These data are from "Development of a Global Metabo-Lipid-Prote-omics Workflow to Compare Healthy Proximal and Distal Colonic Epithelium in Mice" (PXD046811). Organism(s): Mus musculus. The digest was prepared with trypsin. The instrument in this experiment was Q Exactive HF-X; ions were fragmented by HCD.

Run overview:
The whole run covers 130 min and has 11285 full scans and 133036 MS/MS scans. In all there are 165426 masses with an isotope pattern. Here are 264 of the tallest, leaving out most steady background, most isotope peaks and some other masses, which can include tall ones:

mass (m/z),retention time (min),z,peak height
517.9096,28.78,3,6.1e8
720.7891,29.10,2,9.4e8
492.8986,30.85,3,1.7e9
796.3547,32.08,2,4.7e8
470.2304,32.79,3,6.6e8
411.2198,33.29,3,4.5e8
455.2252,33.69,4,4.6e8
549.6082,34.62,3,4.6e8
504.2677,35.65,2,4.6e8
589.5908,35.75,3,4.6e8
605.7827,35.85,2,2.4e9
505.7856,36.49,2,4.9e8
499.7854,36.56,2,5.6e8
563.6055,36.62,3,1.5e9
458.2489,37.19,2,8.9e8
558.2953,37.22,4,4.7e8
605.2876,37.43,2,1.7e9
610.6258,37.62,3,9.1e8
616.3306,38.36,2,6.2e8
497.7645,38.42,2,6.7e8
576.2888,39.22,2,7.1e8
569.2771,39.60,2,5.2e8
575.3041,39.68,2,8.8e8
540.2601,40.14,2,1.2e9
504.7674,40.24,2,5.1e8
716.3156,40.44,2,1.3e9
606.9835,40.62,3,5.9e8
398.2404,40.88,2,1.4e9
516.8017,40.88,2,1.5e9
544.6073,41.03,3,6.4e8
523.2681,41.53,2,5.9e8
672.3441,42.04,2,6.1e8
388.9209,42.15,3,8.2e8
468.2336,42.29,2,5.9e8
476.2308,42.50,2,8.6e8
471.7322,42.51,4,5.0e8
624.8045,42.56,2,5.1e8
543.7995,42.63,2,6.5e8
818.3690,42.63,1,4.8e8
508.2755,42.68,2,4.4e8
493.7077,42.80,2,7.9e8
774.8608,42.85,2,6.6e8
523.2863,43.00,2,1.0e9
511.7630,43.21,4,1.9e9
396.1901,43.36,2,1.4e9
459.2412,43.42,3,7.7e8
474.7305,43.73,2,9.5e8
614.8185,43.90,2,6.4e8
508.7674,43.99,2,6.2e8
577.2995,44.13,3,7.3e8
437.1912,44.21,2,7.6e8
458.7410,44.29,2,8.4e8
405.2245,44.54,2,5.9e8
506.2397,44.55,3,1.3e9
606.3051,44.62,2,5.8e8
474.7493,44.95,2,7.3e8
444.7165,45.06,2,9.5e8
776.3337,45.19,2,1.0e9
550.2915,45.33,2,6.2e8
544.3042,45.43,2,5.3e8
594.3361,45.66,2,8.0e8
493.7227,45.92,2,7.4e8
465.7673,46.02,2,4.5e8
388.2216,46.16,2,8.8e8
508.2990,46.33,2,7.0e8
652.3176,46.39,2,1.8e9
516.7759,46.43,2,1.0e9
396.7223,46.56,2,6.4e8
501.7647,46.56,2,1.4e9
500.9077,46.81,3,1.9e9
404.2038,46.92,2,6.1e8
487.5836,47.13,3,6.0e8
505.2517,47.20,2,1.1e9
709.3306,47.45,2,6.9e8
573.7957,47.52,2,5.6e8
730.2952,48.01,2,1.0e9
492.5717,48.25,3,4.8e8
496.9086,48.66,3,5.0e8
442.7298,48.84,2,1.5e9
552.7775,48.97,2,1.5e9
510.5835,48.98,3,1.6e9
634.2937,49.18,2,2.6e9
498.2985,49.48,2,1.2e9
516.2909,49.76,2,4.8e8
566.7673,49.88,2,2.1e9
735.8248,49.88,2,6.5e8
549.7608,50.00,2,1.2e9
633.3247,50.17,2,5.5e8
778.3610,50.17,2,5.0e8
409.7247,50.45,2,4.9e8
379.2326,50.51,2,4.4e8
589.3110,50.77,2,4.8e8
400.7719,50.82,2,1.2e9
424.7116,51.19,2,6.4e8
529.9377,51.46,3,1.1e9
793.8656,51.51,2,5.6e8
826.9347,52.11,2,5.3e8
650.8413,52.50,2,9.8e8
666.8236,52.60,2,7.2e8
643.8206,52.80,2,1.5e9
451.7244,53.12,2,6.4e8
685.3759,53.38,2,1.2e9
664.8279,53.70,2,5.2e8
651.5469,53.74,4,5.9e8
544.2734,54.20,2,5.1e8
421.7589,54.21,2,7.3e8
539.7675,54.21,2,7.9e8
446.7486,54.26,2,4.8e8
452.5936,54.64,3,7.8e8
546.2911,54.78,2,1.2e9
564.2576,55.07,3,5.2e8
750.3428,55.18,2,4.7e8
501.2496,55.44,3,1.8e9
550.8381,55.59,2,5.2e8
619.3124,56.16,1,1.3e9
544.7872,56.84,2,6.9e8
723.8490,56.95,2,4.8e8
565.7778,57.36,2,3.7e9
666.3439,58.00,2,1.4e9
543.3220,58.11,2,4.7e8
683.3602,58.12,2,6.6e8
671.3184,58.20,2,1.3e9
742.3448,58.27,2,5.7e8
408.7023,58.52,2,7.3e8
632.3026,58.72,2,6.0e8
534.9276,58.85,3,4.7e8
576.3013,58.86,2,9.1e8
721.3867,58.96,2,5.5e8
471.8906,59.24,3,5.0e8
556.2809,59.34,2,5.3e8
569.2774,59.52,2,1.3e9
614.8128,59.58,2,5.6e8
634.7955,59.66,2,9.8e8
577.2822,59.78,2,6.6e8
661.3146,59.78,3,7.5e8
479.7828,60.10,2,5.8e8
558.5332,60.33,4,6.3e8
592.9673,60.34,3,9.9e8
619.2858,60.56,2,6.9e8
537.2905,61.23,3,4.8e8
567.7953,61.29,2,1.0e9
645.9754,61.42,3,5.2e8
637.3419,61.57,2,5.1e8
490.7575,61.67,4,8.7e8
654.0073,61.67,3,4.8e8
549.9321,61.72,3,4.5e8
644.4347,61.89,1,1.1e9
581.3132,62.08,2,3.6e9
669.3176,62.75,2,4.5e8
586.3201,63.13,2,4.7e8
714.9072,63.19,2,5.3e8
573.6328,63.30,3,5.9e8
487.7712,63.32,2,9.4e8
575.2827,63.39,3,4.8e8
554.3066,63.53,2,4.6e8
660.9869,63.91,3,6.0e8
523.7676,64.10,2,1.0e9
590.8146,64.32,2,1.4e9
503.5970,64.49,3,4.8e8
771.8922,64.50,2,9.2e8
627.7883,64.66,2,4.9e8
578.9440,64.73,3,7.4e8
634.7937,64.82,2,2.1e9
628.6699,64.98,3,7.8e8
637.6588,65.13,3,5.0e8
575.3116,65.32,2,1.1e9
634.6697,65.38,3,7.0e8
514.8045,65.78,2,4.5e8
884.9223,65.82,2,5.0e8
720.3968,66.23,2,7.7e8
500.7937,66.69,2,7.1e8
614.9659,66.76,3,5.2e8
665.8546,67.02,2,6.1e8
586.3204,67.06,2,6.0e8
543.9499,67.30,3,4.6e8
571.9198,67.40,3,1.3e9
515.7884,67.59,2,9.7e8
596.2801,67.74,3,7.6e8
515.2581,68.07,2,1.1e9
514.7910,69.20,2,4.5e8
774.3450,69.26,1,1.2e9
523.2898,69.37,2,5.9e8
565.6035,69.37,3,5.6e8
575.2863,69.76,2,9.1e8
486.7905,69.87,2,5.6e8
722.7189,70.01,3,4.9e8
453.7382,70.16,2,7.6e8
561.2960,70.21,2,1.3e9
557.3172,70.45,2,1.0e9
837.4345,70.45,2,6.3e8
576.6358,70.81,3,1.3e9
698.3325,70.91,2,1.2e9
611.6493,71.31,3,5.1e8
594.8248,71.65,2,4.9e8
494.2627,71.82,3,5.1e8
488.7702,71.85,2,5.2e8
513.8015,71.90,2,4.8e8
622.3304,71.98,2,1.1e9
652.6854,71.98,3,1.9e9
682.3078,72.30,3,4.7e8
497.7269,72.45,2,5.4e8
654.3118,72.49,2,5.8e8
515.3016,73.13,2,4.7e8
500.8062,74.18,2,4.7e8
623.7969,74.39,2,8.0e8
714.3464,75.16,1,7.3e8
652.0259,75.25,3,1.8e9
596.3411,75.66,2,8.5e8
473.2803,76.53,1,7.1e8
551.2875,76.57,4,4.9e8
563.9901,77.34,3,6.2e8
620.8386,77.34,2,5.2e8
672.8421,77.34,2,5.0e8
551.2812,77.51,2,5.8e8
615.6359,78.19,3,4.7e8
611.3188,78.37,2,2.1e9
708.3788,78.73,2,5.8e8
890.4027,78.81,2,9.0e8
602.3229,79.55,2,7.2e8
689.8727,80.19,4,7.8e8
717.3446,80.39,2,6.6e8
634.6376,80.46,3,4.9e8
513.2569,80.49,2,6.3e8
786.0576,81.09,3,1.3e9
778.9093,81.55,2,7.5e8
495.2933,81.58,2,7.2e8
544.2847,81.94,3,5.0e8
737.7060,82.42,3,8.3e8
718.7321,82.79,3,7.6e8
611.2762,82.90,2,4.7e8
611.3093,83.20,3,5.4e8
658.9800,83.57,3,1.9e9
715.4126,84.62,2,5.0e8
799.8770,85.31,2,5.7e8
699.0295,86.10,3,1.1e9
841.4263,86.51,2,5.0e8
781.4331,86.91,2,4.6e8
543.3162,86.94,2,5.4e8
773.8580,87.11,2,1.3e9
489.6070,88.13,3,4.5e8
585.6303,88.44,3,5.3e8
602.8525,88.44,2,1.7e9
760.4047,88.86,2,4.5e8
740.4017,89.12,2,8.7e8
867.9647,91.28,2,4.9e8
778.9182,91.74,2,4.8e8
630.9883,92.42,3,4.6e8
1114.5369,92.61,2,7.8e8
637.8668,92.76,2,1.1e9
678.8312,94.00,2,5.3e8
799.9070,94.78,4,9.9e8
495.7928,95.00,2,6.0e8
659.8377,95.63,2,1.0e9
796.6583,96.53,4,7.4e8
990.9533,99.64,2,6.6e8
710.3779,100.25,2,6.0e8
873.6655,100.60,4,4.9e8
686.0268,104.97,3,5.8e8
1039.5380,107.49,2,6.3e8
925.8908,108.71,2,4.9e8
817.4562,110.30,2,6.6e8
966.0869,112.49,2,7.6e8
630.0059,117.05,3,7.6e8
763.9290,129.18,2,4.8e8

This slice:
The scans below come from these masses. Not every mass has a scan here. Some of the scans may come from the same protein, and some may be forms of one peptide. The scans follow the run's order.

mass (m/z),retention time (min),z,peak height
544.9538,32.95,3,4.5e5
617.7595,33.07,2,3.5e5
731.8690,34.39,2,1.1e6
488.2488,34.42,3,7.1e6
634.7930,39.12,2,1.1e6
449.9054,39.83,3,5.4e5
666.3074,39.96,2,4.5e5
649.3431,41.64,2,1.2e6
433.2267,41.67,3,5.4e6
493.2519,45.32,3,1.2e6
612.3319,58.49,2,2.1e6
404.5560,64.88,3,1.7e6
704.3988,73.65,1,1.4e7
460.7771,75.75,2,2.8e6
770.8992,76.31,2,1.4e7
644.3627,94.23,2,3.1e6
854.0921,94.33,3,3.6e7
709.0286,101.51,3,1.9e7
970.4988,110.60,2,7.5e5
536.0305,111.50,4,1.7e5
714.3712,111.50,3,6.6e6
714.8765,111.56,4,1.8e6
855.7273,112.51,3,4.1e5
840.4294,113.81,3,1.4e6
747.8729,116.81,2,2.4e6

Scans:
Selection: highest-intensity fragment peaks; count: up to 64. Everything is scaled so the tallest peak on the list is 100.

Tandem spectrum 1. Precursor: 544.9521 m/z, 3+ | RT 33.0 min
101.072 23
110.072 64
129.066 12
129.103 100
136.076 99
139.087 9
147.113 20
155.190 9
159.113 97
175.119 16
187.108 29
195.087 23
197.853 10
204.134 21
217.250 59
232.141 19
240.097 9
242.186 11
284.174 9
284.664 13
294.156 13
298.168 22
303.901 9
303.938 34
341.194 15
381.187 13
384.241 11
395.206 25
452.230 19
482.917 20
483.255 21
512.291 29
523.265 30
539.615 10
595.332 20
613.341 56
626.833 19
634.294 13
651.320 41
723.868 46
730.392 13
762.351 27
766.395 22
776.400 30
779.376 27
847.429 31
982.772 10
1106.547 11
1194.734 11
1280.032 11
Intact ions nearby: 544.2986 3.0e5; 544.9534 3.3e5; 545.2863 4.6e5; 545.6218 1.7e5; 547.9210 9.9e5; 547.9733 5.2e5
Ion assignments: 147.113 is y1, 204.134 is y2, 341.194 is y3, 766.395 is y6, 452.230 is y7++, 626.833 is y10++, 723.868 is y12++, 482.917 is y12+++, 187.108 is b2, 381.187 is b4, 730.392 is b7, 129.103 is y1-H2O, 159.113 is a2, 294.156 is internal-VGH, 110.072 is immonium H, 136.076 is immonium Y, 483.255 is y12+++ isotope
Candidate sequences:
1. SVGHVLHHYYVHGK: confident

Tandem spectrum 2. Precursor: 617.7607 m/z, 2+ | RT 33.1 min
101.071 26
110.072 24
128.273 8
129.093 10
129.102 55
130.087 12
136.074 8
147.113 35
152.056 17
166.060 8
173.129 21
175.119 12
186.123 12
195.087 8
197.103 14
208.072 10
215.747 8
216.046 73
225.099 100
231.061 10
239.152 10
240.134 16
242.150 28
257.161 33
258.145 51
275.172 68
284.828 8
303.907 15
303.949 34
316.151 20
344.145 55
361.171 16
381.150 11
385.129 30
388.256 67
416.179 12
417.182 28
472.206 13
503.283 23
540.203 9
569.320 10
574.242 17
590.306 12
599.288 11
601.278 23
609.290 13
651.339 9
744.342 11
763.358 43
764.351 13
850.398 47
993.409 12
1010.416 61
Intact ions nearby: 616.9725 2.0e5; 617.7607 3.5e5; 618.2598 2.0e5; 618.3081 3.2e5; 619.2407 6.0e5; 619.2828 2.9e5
Ion assignments: 175.119 is y1, 763.358 is y6, 850.398 is y7, 1010.416 is y8, 574.242 is y9++, 225.099 is b2, 385.129 is b3, 417.182 is y7-NH3++, 197.103 is a2, 110.072 is immonium H
Candidate sequences:
1. SHC(+57.02)SPSPC(+57.02)FR: confident

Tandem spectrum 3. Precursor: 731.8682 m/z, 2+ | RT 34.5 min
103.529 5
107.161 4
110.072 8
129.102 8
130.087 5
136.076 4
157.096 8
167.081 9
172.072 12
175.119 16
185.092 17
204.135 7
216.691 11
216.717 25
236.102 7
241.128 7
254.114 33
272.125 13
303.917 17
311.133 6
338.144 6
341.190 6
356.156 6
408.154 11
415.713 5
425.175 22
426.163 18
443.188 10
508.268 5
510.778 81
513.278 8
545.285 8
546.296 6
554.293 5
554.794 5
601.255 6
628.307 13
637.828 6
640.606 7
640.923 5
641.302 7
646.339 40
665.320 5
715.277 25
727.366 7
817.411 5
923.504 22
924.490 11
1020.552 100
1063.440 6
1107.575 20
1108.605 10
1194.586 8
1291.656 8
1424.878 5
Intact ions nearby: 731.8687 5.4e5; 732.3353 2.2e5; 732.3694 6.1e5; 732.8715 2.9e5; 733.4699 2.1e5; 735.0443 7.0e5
Ion assignments: 204.135 is y2, 341.190 is y3, 513.278 is y5, 628.307 is y6, 727.366 is y7, 923.504 is y9, 1020.552 is y10, 510.778 is y10++, 1107.575 is y11, 554.293 is y11++, 1291.656 is y13, 646.339 is y13++, 172.072 is b2, 356.156 is b4, 443.188 is b5, 129.102 is y1-H2O, 130.087 is y1-NH3, 545.285 is y11-H2O++, 637.828 is y13-NH3++, 338.144 is b4-H2O, 425.175 is b5-H2O, 426.163 is b5-NH3, 817.411 is b9-H2O, 241.128 is a3, 157.096 is internal-PS-CO, 167.081 is internal-PS-H2O, 185.092 is internal-PS, 254.114 is internal-PSS-H2O, 272.125 is internal-PSS, 110.072 is immonium H, 554.794 is y11++ isotope
Candidate sequences:
1. GNPSSPPVVDTAHGK: confident

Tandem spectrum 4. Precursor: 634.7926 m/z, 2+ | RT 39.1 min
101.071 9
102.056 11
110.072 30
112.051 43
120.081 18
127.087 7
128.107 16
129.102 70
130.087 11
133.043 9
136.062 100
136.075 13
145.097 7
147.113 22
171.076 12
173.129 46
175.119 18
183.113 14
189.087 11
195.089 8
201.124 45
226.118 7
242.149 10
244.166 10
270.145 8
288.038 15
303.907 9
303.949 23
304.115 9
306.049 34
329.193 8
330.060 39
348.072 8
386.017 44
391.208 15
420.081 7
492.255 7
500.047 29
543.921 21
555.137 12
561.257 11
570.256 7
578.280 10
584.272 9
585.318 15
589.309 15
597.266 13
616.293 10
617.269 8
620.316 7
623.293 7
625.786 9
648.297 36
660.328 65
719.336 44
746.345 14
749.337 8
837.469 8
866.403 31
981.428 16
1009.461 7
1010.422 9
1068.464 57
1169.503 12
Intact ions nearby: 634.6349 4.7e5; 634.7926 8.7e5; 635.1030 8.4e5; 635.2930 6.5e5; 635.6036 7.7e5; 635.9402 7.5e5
Ion assignments: 175.119 is y1, 648.297 is y5, 719.336 is y6, 866.403 is y7, 981.428 is y8, 1068.464 is y9, 1169.503 is y10, 201.124 is b2, 183.113 is b2-H2O, 270.145 is b3-H2O, 173.129 is a2, 625.786 is precursor-H2O++, 304.115 is internal-TSD, 101.071 is immonium Q, 102.056 is immonium E, 120.081 is immonium F
Candidate sequences:
1. VTSDFASEQER: confident

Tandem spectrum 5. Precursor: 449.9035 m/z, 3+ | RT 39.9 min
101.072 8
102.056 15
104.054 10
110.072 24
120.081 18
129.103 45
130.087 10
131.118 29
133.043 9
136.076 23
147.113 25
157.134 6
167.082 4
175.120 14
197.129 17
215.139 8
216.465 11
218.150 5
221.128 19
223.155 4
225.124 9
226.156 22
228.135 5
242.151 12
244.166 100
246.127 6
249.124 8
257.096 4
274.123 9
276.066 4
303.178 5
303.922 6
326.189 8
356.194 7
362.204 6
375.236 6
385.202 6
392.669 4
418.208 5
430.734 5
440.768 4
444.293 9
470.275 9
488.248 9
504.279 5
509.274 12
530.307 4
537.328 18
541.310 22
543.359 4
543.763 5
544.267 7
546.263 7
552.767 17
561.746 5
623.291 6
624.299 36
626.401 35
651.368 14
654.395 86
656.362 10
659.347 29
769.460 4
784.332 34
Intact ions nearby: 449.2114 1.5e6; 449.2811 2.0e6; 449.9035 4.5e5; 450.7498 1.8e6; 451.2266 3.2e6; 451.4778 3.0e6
Ion assignments: 175.120 is y1, 444.293 is y4, 543.359 is y5, 530.307 is y9++, 133.043 is a1, 101.072 is immonium Q, 102.056 is immonium E, 110.072 is immonium H
Candidate sequences:
1. C(+57.02)QLEHHVGVLR: tentative
Likely also present: LC(+57.02)DFGSAK [z=2] - 147.113 is y1, 218.150 is y2, 274.123 is b2, 362.204 is y4, 509.274 is y5, 624.299 is y6, 784.332 is y7

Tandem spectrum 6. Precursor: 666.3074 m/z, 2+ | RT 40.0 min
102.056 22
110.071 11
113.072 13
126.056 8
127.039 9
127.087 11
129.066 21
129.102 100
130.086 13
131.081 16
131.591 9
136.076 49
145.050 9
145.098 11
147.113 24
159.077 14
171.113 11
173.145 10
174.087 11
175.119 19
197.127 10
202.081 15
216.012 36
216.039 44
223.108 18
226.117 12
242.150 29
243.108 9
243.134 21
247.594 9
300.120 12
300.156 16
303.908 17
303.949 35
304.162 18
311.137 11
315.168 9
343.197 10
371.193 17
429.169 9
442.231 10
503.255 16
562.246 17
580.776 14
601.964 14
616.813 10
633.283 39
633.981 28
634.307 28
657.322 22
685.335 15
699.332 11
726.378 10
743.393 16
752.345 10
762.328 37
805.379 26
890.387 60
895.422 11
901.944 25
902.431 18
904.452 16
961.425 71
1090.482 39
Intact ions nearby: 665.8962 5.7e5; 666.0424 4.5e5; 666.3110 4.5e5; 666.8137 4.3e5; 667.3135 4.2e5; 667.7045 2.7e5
Ion assignments: 175.119 is y1, 304.162 is y2, 562.246 is y4, 633.283 is y5, 762.328 is y6, 890.387 is y7, 961.425 is y8, 129.066 is b2, 242.150 is b3, 371.193 is b4, 442.231 is b5, 699.332 is b7, 343.197 is a4, 300.156 is internal-GLE, 102.056 is immonium E
Candidate sequences:
1. AGLEAQEAEEER: confident

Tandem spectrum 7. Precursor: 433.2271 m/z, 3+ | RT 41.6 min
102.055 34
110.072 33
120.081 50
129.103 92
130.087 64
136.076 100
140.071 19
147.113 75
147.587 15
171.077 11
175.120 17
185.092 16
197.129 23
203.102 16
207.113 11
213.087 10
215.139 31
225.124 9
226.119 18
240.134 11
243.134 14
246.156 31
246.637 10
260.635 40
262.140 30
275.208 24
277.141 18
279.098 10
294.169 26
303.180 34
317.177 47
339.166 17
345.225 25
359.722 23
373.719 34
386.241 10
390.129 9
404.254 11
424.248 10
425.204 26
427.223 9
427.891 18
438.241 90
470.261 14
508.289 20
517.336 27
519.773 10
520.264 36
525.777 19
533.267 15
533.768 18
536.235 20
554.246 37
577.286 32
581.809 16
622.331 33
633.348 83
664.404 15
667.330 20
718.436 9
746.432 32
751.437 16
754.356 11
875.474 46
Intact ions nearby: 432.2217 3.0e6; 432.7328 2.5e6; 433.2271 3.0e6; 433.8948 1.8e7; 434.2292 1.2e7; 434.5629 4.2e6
Ion assignments: 147.113 is y1, 275.208 is y2, 404.254 is y3, 517.336 is y4, 664.404 is y5, 751.437 is y6, 470.261 is y8++, 129.103 is y1-H2O, 130.087 is y1-NH3, 386.241 is y3-H2O, 525.777 is y9-H2O++, 213.087 is b2-NH3, 427.223 is precursor-H2O+++, 102.055 is immonium E, 120.081 is immonium F
Candidate sequences:
1. QTESTSFLEKK: confident

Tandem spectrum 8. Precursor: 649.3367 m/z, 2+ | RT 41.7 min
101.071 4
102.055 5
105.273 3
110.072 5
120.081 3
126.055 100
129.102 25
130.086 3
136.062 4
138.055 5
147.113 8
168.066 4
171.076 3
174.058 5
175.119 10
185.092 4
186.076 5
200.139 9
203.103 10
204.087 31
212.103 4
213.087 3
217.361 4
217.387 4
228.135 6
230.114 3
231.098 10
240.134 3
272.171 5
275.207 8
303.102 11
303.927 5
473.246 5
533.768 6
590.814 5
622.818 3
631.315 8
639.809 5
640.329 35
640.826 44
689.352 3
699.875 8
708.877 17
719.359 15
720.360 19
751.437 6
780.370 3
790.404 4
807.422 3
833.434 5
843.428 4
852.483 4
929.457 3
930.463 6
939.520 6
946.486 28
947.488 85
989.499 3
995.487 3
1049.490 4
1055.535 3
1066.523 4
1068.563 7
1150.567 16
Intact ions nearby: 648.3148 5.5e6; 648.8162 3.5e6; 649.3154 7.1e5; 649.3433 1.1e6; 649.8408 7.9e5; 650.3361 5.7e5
The same neutral mass as scan 7, at another charge and at about the same time. Recurring here: scan 7's y1, y2 and y6.
Ion assignments: 147.113 is y1, 275.207 is y2, 751.437 is y6, 852.483 is y7, 939.520 is y8, 1068.563 is y9, 230.114 is b2, 129.102 is y1-H2O, 130.086 is y1-NH3, 212.103 is b2-H2O, 213.087 is b2-NH3, 101.071 is a1, 640.329 is precursor-H2O++, 640.826 is precursor-NH3++, 102.055 is immonium E, 120.081 is immonium F
Candidate sequences:
1. QTESTSFLEKK: confident

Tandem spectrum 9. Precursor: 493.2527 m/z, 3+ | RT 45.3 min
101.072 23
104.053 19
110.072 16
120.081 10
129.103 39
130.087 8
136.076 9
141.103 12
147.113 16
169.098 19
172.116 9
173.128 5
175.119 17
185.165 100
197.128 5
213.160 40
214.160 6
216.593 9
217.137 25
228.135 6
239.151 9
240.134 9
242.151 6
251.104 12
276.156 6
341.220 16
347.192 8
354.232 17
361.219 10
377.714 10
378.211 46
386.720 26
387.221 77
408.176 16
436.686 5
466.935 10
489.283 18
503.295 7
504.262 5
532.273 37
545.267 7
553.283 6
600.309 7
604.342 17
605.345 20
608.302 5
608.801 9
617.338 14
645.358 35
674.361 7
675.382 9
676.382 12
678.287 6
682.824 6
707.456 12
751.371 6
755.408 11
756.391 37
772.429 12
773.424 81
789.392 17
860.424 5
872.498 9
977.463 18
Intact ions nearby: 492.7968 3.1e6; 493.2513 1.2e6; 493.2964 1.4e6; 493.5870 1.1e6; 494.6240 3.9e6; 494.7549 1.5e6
Ion assignments: 147.113 is y1, 276.156 is y2, 751.371 is y7, 977.463 is y9, 553.283 is y10++, 129.103 is y1-H2O, 130.087 is y1-NH3, 608.302 is y11-H2O++, 608.801 is y11-NH3++, 217.137 is a2, 101.072 is immonium Q, 104.053 is immonium M
Candidate sequences:
1. MLQKPESAVSMEK: fairly confident
Likely also present: LVPATSVAAR [z=2] - 175.119 is y1, 213.160 is b2, 503.295 is y5, 604.342 is y6, 675.382 is y7, 772.429 is y8

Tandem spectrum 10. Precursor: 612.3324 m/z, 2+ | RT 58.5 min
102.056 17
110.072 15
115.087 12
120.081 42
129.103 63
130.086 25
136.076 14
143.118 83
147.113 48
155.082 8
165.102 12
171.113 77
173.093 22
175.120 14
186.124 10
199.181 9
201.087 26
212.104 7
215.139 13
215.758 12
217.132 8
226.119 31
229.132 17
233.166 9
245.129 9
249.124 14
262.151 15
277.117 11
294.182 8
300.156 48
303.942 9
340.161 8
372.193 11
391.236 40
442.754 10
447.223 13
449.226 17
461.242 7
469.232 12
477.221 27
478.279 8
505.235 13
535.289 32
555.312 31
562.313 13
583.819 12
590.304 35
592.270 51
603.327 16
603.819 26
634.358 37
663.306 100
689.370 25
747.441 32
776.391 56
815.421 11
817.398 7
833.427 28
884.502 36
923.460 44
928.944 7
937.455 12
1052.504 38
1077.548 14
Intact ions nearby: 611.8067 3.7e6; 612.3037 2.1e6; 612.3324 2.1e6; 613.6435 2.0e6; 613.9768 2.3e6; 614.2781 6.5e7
Ion assignments: 147.113 is y1, 294.182 is y2, 391.236 is y3, 535.289 is y5, 634.358 is y6, 747.441 is y7, 884.502 is y8, 442.754 is y8++, 555.312 is y10++, 583.819 is y11++, 212.104 is b3, 340.161 is b4, 477.221 is b5, 590.304 is b6, 689.370 is b7, 833.427 is b9, 1077.548 is b11, 129.103 is y1-H2O, 130.086 is y1-NH3, 461.242 is y4-NH3, 815.421 is b9-H2O, 449.226 is a5, 562.313 is a6, 603.327 is precursor-H2O++, 603.819 is precursor-NH3++, 478.279 is internal-QHIV, 110.072 is immonium H, 120.081 is immonium F
Candidate sequences:
1. GGPQHIVGSPFK: confident

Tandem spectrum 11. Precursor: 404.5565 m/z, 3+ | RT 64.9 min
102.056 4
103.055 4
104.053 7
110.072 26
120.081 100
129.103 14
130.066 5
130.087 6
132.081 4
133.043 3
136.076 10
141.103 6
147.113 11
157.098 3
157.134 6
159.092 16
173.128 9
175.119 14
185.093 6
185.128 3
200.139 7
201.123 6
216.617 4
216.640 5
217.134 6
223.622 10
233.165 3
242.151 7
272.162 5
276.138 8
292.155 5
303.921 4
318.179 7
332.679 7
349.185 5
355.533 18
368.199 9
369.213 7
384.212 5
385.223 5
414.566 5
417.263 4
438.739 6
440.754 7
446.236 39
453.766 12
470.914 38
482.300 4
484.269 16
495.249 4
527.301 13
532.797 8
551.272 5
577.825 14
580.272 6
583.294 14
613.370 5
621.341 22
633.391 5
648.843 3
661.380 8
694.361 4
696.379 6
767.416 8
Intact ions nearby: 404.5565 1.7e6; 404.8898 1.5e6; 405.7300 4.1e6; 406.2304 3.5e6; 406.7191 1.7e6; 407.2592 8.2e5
Ion assignments: 175.119 is y1, 349.185 is y3, 446.236 is y4, 223.622 is y4++, 583.294 is y5, 292.155 is y5++, 696.379 is y6, 767.416 is y7, 384.212 is y7++, 440.754 is y8++, 484.269 is y9++, 532.797 is y10++, 355.533 is y10+++, 217.134 is a2, 157.098 is internal-PS-CO, 157.134 is internal-LA-CO, 173.128 is internal-SL-CO, 185.093 is internal-PS, 185.128 is internal-LA, 201.123 is internal-SL, 272.162 is internal-SLA, 369.213 is internal-PSLA, 482.300 is internal-PSLAL, 110.072 is immonium H, 120.081 is immonium F
Candidate sequences:
1. FPSLALHPSSR: confident

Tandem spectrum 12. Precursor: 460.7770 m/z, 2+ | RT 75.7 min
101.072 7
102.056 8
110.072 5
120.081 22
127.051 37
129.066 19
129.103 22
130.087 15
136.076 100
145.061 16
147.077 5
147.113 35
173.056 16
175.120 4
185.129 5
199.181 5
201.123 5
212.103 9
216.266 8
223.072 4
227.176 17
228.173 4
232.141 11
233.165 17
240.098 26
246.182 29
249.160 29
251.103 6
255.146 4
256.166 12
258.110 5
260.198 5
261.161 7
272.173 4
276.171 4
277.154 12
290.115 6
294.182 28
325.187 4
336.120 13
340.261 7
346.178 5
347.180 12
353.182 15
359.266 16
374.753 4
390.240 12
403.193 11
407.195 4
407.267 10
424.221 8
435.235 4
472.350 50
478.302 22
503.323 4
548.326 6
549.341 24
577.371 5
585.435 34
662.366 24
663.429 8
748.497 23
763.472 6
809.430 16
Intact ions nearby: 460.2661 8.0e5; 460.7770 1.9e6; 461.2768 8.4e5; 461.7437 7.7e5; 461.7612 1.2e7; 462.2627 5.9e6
Ion assignments: 147.113 is y1, 246.182 is y2, 359.266 is y3, 472.350 is y4, 585.435 is y5, 748.497 is y6, 374.753 is y6++, 173.056 is b2, 336.120 is b3, 129.103 is y1-H2O, 130.087 is y1-NH3, 228.173 is y2-H2O, 145.061 is a2, 340.261 is internal-ILI, 390.240 is internal-YIL, 503.323 is internal-YILI, 136.076 is immonium Y
Candidate sequences:
1. GDYILIVK: confident

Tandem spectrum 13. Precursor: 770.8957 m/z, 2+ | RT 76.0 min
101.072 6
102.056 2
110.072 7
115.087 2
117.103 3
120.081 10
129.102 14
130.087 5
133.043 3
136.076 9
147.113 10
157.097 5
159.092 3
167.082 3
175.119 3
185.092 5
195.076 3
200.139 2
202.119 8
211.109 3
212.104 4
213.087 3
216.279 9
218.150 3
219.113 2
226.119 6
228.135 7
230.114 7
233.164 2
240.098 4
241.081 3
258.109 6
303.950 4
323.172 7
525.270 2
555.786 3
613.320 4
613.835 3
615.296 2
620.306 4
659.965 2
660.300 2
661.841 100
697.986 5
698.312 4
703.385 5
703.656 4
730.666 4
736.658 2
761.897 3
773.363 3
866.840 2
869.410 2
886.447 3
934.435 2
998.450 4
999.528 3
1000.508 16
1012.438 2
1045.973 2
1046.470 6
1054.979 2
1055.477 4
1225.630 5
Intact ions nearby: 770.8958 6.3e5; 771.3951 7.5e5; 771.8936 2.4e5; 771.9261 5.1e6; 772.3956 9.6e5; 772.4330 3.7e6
Ion assignments: 147.113 is y1, 703.385 is y6, 1000.508 is y9, 1225.630 is y11, 613.320 is y11++, 661.841 is y12++, 219.113 is b2, 129.102 is y1-H2O, 130.087 is y1-NH3, 886.447 is y8-NH3, 555.786 is y10-H2O++, 761.897 is precursor-H2O++, 226.119 is internal-PQ, 323.172 is internal-PPQ, 620.306 is internal-PPQPAE, 101.072 is immonium Q, 102.056 is immonium E, 120.081 is immonium F, 159.092 is immonium W
Candidate sequences:
1. FAPPQPAEPWSSVK: fairly confident

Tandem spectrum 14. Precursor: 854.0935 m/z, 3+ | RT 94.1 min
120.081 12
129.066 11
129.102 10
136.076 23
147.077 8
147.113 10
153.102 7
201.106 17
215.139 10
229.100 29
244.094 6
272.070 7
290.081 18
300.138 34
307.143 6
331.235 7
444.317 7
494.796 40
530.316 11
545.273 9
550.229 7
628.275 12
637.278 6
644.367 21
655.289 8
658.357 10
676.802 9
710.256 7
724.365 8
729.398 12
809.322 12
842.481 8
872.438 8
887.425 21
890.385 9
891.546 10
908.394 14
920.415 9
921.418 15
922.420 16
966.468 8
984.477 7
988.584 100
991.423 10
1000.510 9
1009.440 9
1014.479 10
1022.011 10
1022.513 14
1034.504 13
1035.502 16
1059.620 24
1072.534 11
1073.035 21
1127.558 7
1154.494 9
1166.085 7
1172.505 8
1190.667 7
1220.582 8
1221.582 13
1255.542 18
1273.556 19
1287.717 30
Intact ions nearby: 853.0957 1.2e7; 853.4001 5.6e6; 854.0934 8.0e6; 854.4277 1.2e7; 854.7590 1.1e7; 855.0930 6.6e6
Ion assignments: 147.113 is y1, 331.235 is y3, 444.317 is y4, 988.584 is y9, 494.796 is y9++, 1059.620 is y10, 530.316 is y10++, 1190.667 is y11, 1287.717 is y12, 644.367 is y12++, 290.081 is b2, 710.256 is b6, 809.322 is b7, 908.394 is b8, 1009.440 is b9, 1172.505 is b10, 1273.556 is b11, 637.278 is b11++, 129.102 is y1-H2O, 272.070 is b2-H2O, 890.385 is b8-H2O, 991.423 is b9-H2O, 1154.494 is b10-H2O, 1255.542 is b11-H2O, 628.275 is b11-H2O++, 676.802 is b12-H2O++, 201.106 is internal-PM-CO, 229.100 is internal-PM, 300.138 is internal-PMA, 545.273 is internal-PGNYL, 658.357 is internal-PGNYLI, 136.076 is immonium Y
Candidate sequences:
1. EC(+57.02)PEGHVVTYTPMAPGNYLIAIK: confident

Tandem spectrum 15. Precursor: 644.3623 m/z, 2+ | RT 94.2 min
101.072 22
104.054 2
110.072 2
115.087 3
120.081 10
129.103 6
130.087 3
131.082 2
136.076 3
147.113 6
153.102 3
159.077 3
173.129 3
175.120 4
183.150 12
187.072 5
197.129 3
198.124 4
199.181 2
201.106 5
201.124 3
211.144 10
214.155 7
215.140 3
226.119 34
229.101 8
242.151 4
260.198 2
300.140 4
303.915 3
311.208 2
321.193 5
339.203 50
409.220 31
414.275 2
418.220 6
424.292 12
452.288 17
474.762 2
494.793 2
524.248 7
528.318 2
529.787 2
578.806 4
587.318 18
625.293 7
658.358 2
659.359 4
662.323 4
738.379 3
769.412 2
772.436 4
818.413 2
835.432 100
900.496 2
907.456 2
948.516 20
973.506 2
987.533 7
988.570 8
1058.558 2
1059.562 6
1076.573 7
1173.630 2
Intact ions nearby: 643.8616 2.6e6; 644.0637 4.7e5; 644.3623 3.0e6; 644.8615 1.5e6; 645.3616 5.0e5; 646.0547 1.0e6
Ion assignments: 147.113 is y1, 260.198 is y2, 988.570 is y9, 494.793 is y9++, 229.101 is b2, 300.140 is b3, 129.103 is y1-H2O, 130.087 is y1-NH3, 1173.630 is y11-NH3, 587.318 is y11-NH3++, 201.106 is a2, 104.054 is immonium M, 136.076 is immonium Y
Candidate sequences:
1. PMAPGNYLIAIK: doubtful
2. PIAGLVATLSGC(+57.02)K at M+1: doubtful

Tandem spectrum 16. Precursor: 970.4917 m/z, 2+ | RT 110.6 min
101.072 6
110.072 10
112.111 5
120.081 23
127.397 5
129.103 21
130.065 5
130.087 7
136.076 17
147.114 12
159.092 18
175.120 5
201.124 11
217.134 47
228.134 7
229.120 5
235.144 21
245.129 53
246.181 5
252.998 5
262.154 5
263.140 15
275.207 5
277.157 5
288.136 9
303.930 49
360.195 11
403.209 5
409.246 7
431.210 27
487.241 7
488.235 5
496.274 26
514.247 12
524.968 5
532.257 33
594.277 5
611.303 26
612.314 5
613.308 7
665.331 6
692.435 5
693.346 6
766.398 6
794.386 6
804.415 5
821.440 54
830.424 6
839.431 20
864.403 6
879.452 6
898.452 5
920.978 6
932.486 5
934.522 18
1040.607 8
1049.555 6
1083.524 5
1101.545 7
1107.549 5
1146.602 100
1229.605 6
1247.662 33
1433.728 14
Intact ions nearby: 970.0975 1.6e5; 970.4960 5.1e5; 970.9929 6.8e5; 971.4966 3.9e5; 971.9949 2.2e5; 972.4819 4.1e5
Ion assignments: 147.114 is y1, 246.181 is y2, 409.246 is y3, 496.274 is y4, 611.303 is y5, 821.440 is y7, 934.522 is y8, 1049.555 is y9, 1146.602 is y10, 1247.662 is y11, 1433.728 is y12, 839.431 is y14++, 920.978 is y15++, 263.140 is b2, 360.195 is b3, 693.346 is b5, 794.386 is b6, 129.103 is y1-H2O, 130.087 is y1-NH3, 594.277 is y5-NH3, 804.415 is y7-NH3, 830.424 is y14-H2O++, 245.129 is b2-H2O, 1101.545 is b9-H2O, 235.144 is a2, 766.398 is a6, 201.124 is internal-DI-CO, 229.120 is internal-DI, 288.136 is internal-WT, 431.210 is internal-PFW, 532.257 is internal-PFWT, 120.081 is immonium F, 136.076 is immonium Y, 159.092 is immonium W
Candidate sequences:
1. VYPFWTPDIPLN(+0.98)SYVK: confident

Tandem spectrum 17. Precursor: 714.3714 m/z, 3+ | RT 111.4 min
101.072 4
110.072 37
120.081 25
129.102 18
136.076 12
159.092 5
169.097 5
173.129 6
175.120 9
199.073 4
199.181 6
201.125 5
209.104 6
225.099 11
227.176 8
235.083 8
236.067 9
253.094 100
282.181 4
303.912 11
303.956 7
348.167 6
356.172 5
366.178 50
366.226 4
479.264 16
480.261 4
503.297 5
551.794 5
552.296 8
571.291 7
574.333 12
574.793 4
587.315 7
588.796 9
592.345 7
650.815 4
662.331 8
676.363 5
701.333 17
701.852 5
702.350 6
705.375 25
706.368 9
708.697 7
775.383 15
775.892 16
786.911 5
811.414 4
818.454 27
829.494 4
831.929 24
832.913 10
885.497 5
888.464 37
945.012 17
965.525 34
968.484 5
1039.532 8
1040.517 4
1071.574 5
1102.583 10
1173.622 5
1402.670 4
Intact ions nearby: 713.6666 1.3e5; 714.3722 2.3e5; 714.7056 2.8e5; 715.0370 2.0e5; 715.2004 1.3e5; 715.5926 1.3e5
Ion assignments: 175.120 is y1, 503.297 is y5, 574.333 is y6, 705.375 is y7, 818.454 is y8, 965.525 is y9, 1102.583 is y10, 551.794 is y10++, 1173.622 is y11, 587.315 is y11++, 1402.670 is y13, 701.852 is y13++, 775.383 is y14++, 831.929 is y15++, 888.464 is y16++, 945.012 is y17++, 253.094 is b2, 366.178 is b3, 479.264 is b4, 592.345 is b5, 968.484 is b8, 1039.532 is b9, 588.796 is b10++, 662.331 is b11++, 235.083 is b2-H2O, 348.167 is b3-H2O, 225.099 is a2, 708.697 is precursor-NH3+++, 173.129 is internal-SL-CO, 199.181 is internal-IL-CO, 201.125 is internal-SL, 209.104 is internal-AH, 227.176 is internal-IL, 356.172 is internal-AHF, 110.072 is immonium H, 120.081 is immonium F, 702.350 is y13++ isotope
Candidate sequences:
1. DHILLFNDAHFLMASLGAR: confident

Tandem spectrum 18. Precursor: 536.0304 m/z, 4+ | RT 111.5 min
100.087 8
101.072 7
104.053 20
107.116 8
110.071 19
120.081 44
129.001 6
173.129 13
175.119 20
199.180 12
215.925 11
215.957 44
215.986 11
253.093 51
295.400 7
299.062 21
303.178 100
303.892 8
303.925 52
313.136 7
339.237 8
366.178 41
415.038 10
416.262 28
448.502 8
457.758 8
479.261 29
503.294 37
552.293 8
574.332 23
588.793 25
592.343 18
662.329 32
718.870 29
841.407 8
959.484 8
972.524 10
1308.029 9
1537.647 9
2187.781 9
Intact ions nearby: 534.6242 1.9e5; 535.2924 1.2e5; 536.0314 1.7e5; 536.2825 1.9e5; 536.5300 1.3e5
Same neutral mass as scan 17, in a different charge state and at about the same time. The peaks in common include scan 17's b3, b4, b5, b10++, b11++, y1, y5 and y6.
Ion assignments: 175.119 is y1, 303.178 is y3, 416.262 is y4, 503.294 is y5, 574.332 is y6, 253.093 is b2, 366.178 is b3, 479.261 is b4, 592.343 is b5, 588.793 is b10++, 662.329 is b11++, 718.870 is b12++, 104.053 is immonium M, 110.071 is immonium H, 120.081 is immonium F
Candidate sequences:
1. DHILLFNDAHFLMASLGAR: confident

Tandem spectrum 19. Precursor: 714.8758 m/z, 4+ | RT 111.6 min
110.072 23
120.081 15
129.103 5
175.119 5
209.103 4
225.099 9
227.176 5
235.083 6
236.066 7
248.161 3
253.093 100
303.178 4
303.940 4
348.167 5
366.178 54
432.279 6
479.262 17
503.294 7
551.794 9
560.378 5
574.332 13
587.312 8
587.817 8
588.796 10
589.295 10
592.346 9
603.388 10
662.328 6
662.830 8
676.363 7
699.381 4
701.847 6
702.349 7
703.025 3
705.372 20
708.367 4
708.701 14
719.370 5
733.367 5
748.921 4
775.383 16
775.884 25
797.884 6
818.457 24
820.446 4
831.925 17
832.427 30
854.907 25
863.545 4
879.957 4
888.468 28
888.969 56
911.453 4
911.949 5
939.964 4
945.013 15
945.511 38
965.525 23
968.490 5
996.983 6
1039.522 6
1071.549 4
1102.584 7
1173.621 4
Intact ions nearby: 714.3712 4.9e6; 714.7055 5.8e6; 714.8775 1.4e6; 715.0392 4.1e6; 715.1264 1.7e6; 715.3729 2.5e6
Ion assignments: 175.119 is y1, 253.093 is b2, 366.178 is b3, 479.262 is b4, 592.346 is b5, 968.490 is b8, 1039.522 is b9, 588.796 is b10++, 662.328 is b11++, 708.367 is b19+++, 235.083 is b2-H2O, 348.167 is b3-H2O, 574.332 is b5-H2O, 775.383 is b13-H2O++, 775.884 is b13-NH3++, 854.907 is b15-NH3++, 911.453 is b16-NH3++, 939.964 is b17-NH3++, 225.099 is a2, 209.103 is internal-AH, 227.176 is internal-IL, 110.072 is immonium H, 120.081 is immonium F, 589.295 is b10++ isotope, 662.830 is b11++ isotope, 708.701 is b19+++ isotope, 911.949 is b16-NH3++ isotope
Candidate sequences:
1. DHILLFNDAHFLMASLGARDLQTTR at M+1: fairly confident

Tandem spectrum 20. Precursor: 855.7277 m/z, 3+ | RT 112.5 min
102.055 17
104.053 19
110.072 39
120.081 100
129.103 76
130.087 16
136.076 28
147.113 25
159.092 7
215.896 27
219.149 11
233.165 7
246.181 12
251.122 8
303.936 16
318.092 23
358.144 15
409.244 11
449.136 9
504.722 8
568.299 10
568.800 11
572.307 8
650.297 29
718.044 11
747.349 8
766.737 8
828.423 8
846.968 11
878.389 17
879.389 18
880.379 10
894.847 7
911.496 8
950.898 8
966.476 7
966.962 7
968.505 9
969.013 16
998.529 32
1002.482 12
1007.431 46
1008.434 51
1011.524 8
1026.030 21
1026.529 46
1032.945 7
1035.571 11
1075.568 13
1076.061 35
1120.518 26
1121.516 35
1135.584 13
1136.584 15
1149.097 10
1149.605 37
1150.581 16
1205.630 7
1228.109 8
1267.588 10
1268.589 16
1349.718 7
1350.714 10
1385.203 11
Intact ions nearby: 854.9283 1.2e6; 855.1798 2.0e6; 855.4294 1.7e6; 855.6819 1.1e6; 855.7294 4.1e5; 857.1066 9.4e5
Ion assignments: 147.113 is y1, 966.962 is y14++, 1002.482 is y15++, 318.092 is b3, 449.136 is b4, 950.898 is b15++, 129.103 is y1-H2O, 130.087 is y1-NH3, 102.055 is immonium E, 104.053 is immonium M, 110.072 is immonium H, 136.076 is immonium Y, 159.092 is immonium W
Candidate sequences:
1. DSDMLAC(+57.02)HNYWHWALYLIEK: fairly confident

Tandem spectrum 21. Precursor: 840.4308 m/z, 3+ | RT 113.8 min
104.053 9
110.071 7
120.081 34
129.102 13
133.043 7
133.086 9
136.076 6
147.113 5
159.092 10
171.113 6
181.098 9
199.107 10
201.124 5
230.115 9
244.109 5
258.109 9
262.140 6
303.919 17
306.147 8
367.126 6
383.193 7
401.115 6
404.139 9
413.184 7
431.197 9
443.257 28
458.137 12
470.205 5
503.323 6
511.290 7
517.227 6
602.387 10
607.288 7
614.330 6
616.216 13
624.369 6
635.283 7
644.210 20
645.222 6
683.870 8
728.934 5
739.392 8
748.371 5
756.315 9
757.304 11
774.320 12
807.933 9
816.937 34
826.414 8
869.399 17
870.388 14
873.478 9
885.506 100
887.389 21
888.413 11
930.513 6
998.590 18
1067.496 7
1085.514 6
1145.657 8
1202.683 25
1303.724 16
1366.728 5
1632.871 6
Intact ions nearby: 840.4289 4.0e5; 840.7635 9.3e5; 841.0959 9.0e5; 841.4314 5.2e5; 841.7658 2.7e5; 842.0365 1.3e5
Ion assignments: 147.113 is y1, 262.140 is y2, 503.323 is y4, 602.387 is y5, 885.506 is y8, 443.257 is y8++, 998.590 is y9, 1145.657 is y10, 1202.683 is y11, 1303.724 is y12, 1632.871 is y15, 816.937 is y15++, 873.478 is y16++, 258.109 is b2, 774.320 is b6, 1085.514 is b9, 129.102 is y1-H2O, 807.933 is y15-H2O++, 401.115 is b3-NH3, 458.137 is b4-NH3, 644.210 is b5-NH3, 756.315 is b6-H2O, 757.304 is b6-NH3, 869.399 is b7-H2O, 870.388 is b7-NH3, 1067.496 is b9-H2O, 230.115 is a2, 171.113 is internal-PT-CO, 181.098 is internal-PT-H2O, 199.107 is internal-PT, 244.109 is internal-GW, 306.147 is internal-TGF, 383.193 is internal-PADV, 404.139 is internal-C(+57.02)GW, 431.197 is internal-PTMT, 511.290 is internal-PADVK, 517.227 is internal-C(+57.02)GWL, 624.369 is internal-PADVKL, 635.283 is internal-PTMTGF, 104.053 is immonium M, 120.081 is immonium F, 133.043 is immonium C(cam), 159.092 is immonium W
Candidate sequences:
1. QEC(+57.02)GWLLPTMTGFLPADVKLDK: confident

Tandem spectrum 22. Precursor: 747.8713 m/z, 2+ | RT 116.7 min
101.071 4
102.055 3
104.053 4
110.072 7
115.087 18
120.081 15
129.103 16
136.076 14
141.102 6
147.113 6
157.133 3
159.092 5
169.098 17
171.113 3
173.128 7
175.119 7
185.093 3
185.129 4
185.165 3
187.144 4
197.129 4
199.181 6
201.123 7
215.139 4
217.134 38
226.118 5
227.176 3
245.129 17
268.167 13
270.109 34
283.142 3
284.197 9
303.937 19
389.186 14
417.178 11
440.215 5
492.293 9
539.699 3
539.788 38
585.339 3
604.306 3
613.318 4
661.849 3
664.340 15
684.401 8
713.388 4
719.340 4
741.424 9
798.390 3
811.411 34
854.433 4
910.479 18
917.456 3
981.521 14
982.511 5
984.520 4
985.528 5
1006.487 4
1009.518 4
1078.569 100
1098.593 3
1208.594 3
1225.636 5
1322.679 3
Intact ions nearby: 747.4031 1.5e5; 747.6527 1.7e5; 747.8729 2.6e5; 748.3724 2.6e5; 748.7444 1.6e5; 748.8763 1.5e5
Ion assignments: 175.119 is y1, 492.293 is y4, 664.340 is y6, 811.411 is y7, 910.479 is y8, 981.521 is y9, 1078.569 is y10, 539.788 is y10++, 1225.636 is y11, 613.318 is y11++, 1322.679 is y12, 661.849 is y12++, 270.109 is b3, 417.178 is b4, 141.102 is internal-PA-CO, 169.098 is internal-PA, 171.113 is internal-AV, 217.134 is internal-PF-CO, 245.129 is internal-PF, 268.167 is internal-PAV, 120.081 is immonium F
Candidate sequences:
1. GDPFPAVFGDFLGR: confident

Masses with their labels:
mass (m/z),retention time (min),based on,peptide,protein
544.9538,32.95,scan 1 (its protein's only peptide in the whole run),SVGHVLHHYYVHGK,Synaptic plasticity regulator PANTS (Q3U595) (rests on one peptide)
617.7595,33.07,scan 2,SHC(+57.02)SPSPC(+57.02)FR,Thbs3
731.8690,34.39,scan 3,GNPSSPPVVDTAHGK,Ces1f
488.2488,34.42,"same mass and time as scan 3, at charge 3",GNPSSPPVVDTAHGK,Ces1f
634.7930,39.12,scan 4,VTSDFASEQER,Syne2
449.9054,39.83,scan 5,C(+57.02)QLEHHVGVLR (uncertain),"Syne2, if the peptide is right"
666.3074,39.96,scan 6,AGLEAQEAEEER,Syne2
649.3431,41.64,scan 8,QTESTSFLEKK,Psma6
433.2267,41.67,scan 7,QTESTSFLEKK,Psma6
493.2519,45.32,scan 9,MLQKPESAVSMEK,Syne2
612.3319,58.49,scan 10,GGPQHIVGSPFK,Flnc
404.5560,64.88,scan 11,FPSLALHPSSR,Inpp5j
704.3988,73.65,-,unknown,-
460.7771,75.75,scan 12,GDYILIVK,Flnc
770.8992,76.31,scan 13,FAPPQPAEPWSSVK,Ces1f (or a close relative)
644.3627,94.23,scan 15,PMAPGNYLIAIK (only a guess),"Flnc, if the peptide is right"
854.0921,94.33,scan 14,EC(+57.02)PEGHVVTYTPMAPGNYLIAIK,Flnc
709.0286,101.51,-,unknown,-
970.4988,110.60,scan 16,VYPFWTPDIPLN(+0.98)SYVK,Ttc38
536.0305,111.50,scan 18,DHILLFNDAHFLMASLGAR,Ttc38
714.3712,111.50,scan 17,DHILLFNDAHFLMASLGAR,Ttc38
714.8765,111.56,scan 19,DHILLFNDAHFLMASLGARDLQTTR at M+1,Ttc38
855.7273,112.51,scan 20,DSDMLAC(+57.02)HNYWHWALYLIEK,Ttc38
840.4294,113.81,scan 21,QEC(+57.02)GWLLPTMTGFLPADVKLDK,Ces1f
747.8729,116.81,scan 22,GDPFPAVFGDFLGR,Flnc

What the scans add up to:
- Scans 3, 13 and 21: 3 peptides of Carboxylesterase 1F (Ces1f, Q91WU0). These scans cover residues 18-32, 65-78 and 352-373 of its 561 residues. 1 of the peptides could also come from a close relative.
- Scans 4, 6 and 9: 3 peptides of Nesprin-2 (Syne2, Q6ZWQ0). These scans cover residues 1136-1146, 3336-3347 and 5181-5193 of its 6874 residues. Scan 5 may belong here too.
- Scans 10, 12, 14 and 22: 4 peptides of Filamin-C (Flnc, Q8VHX6). These scans cover residues 2216-2229, 2555-2577, 2579-2590 and 2703-2710 of its 2726 residues. Scan 15 may belong here too.
- Scans 16, 17, 18, 19 and 20: 4 peptides of Tetratricopeptide repeat protein 38 (Ttc38, A3KMP2). These scans cover residues 164-179, 242-261 and 322-346 of its 465 residues.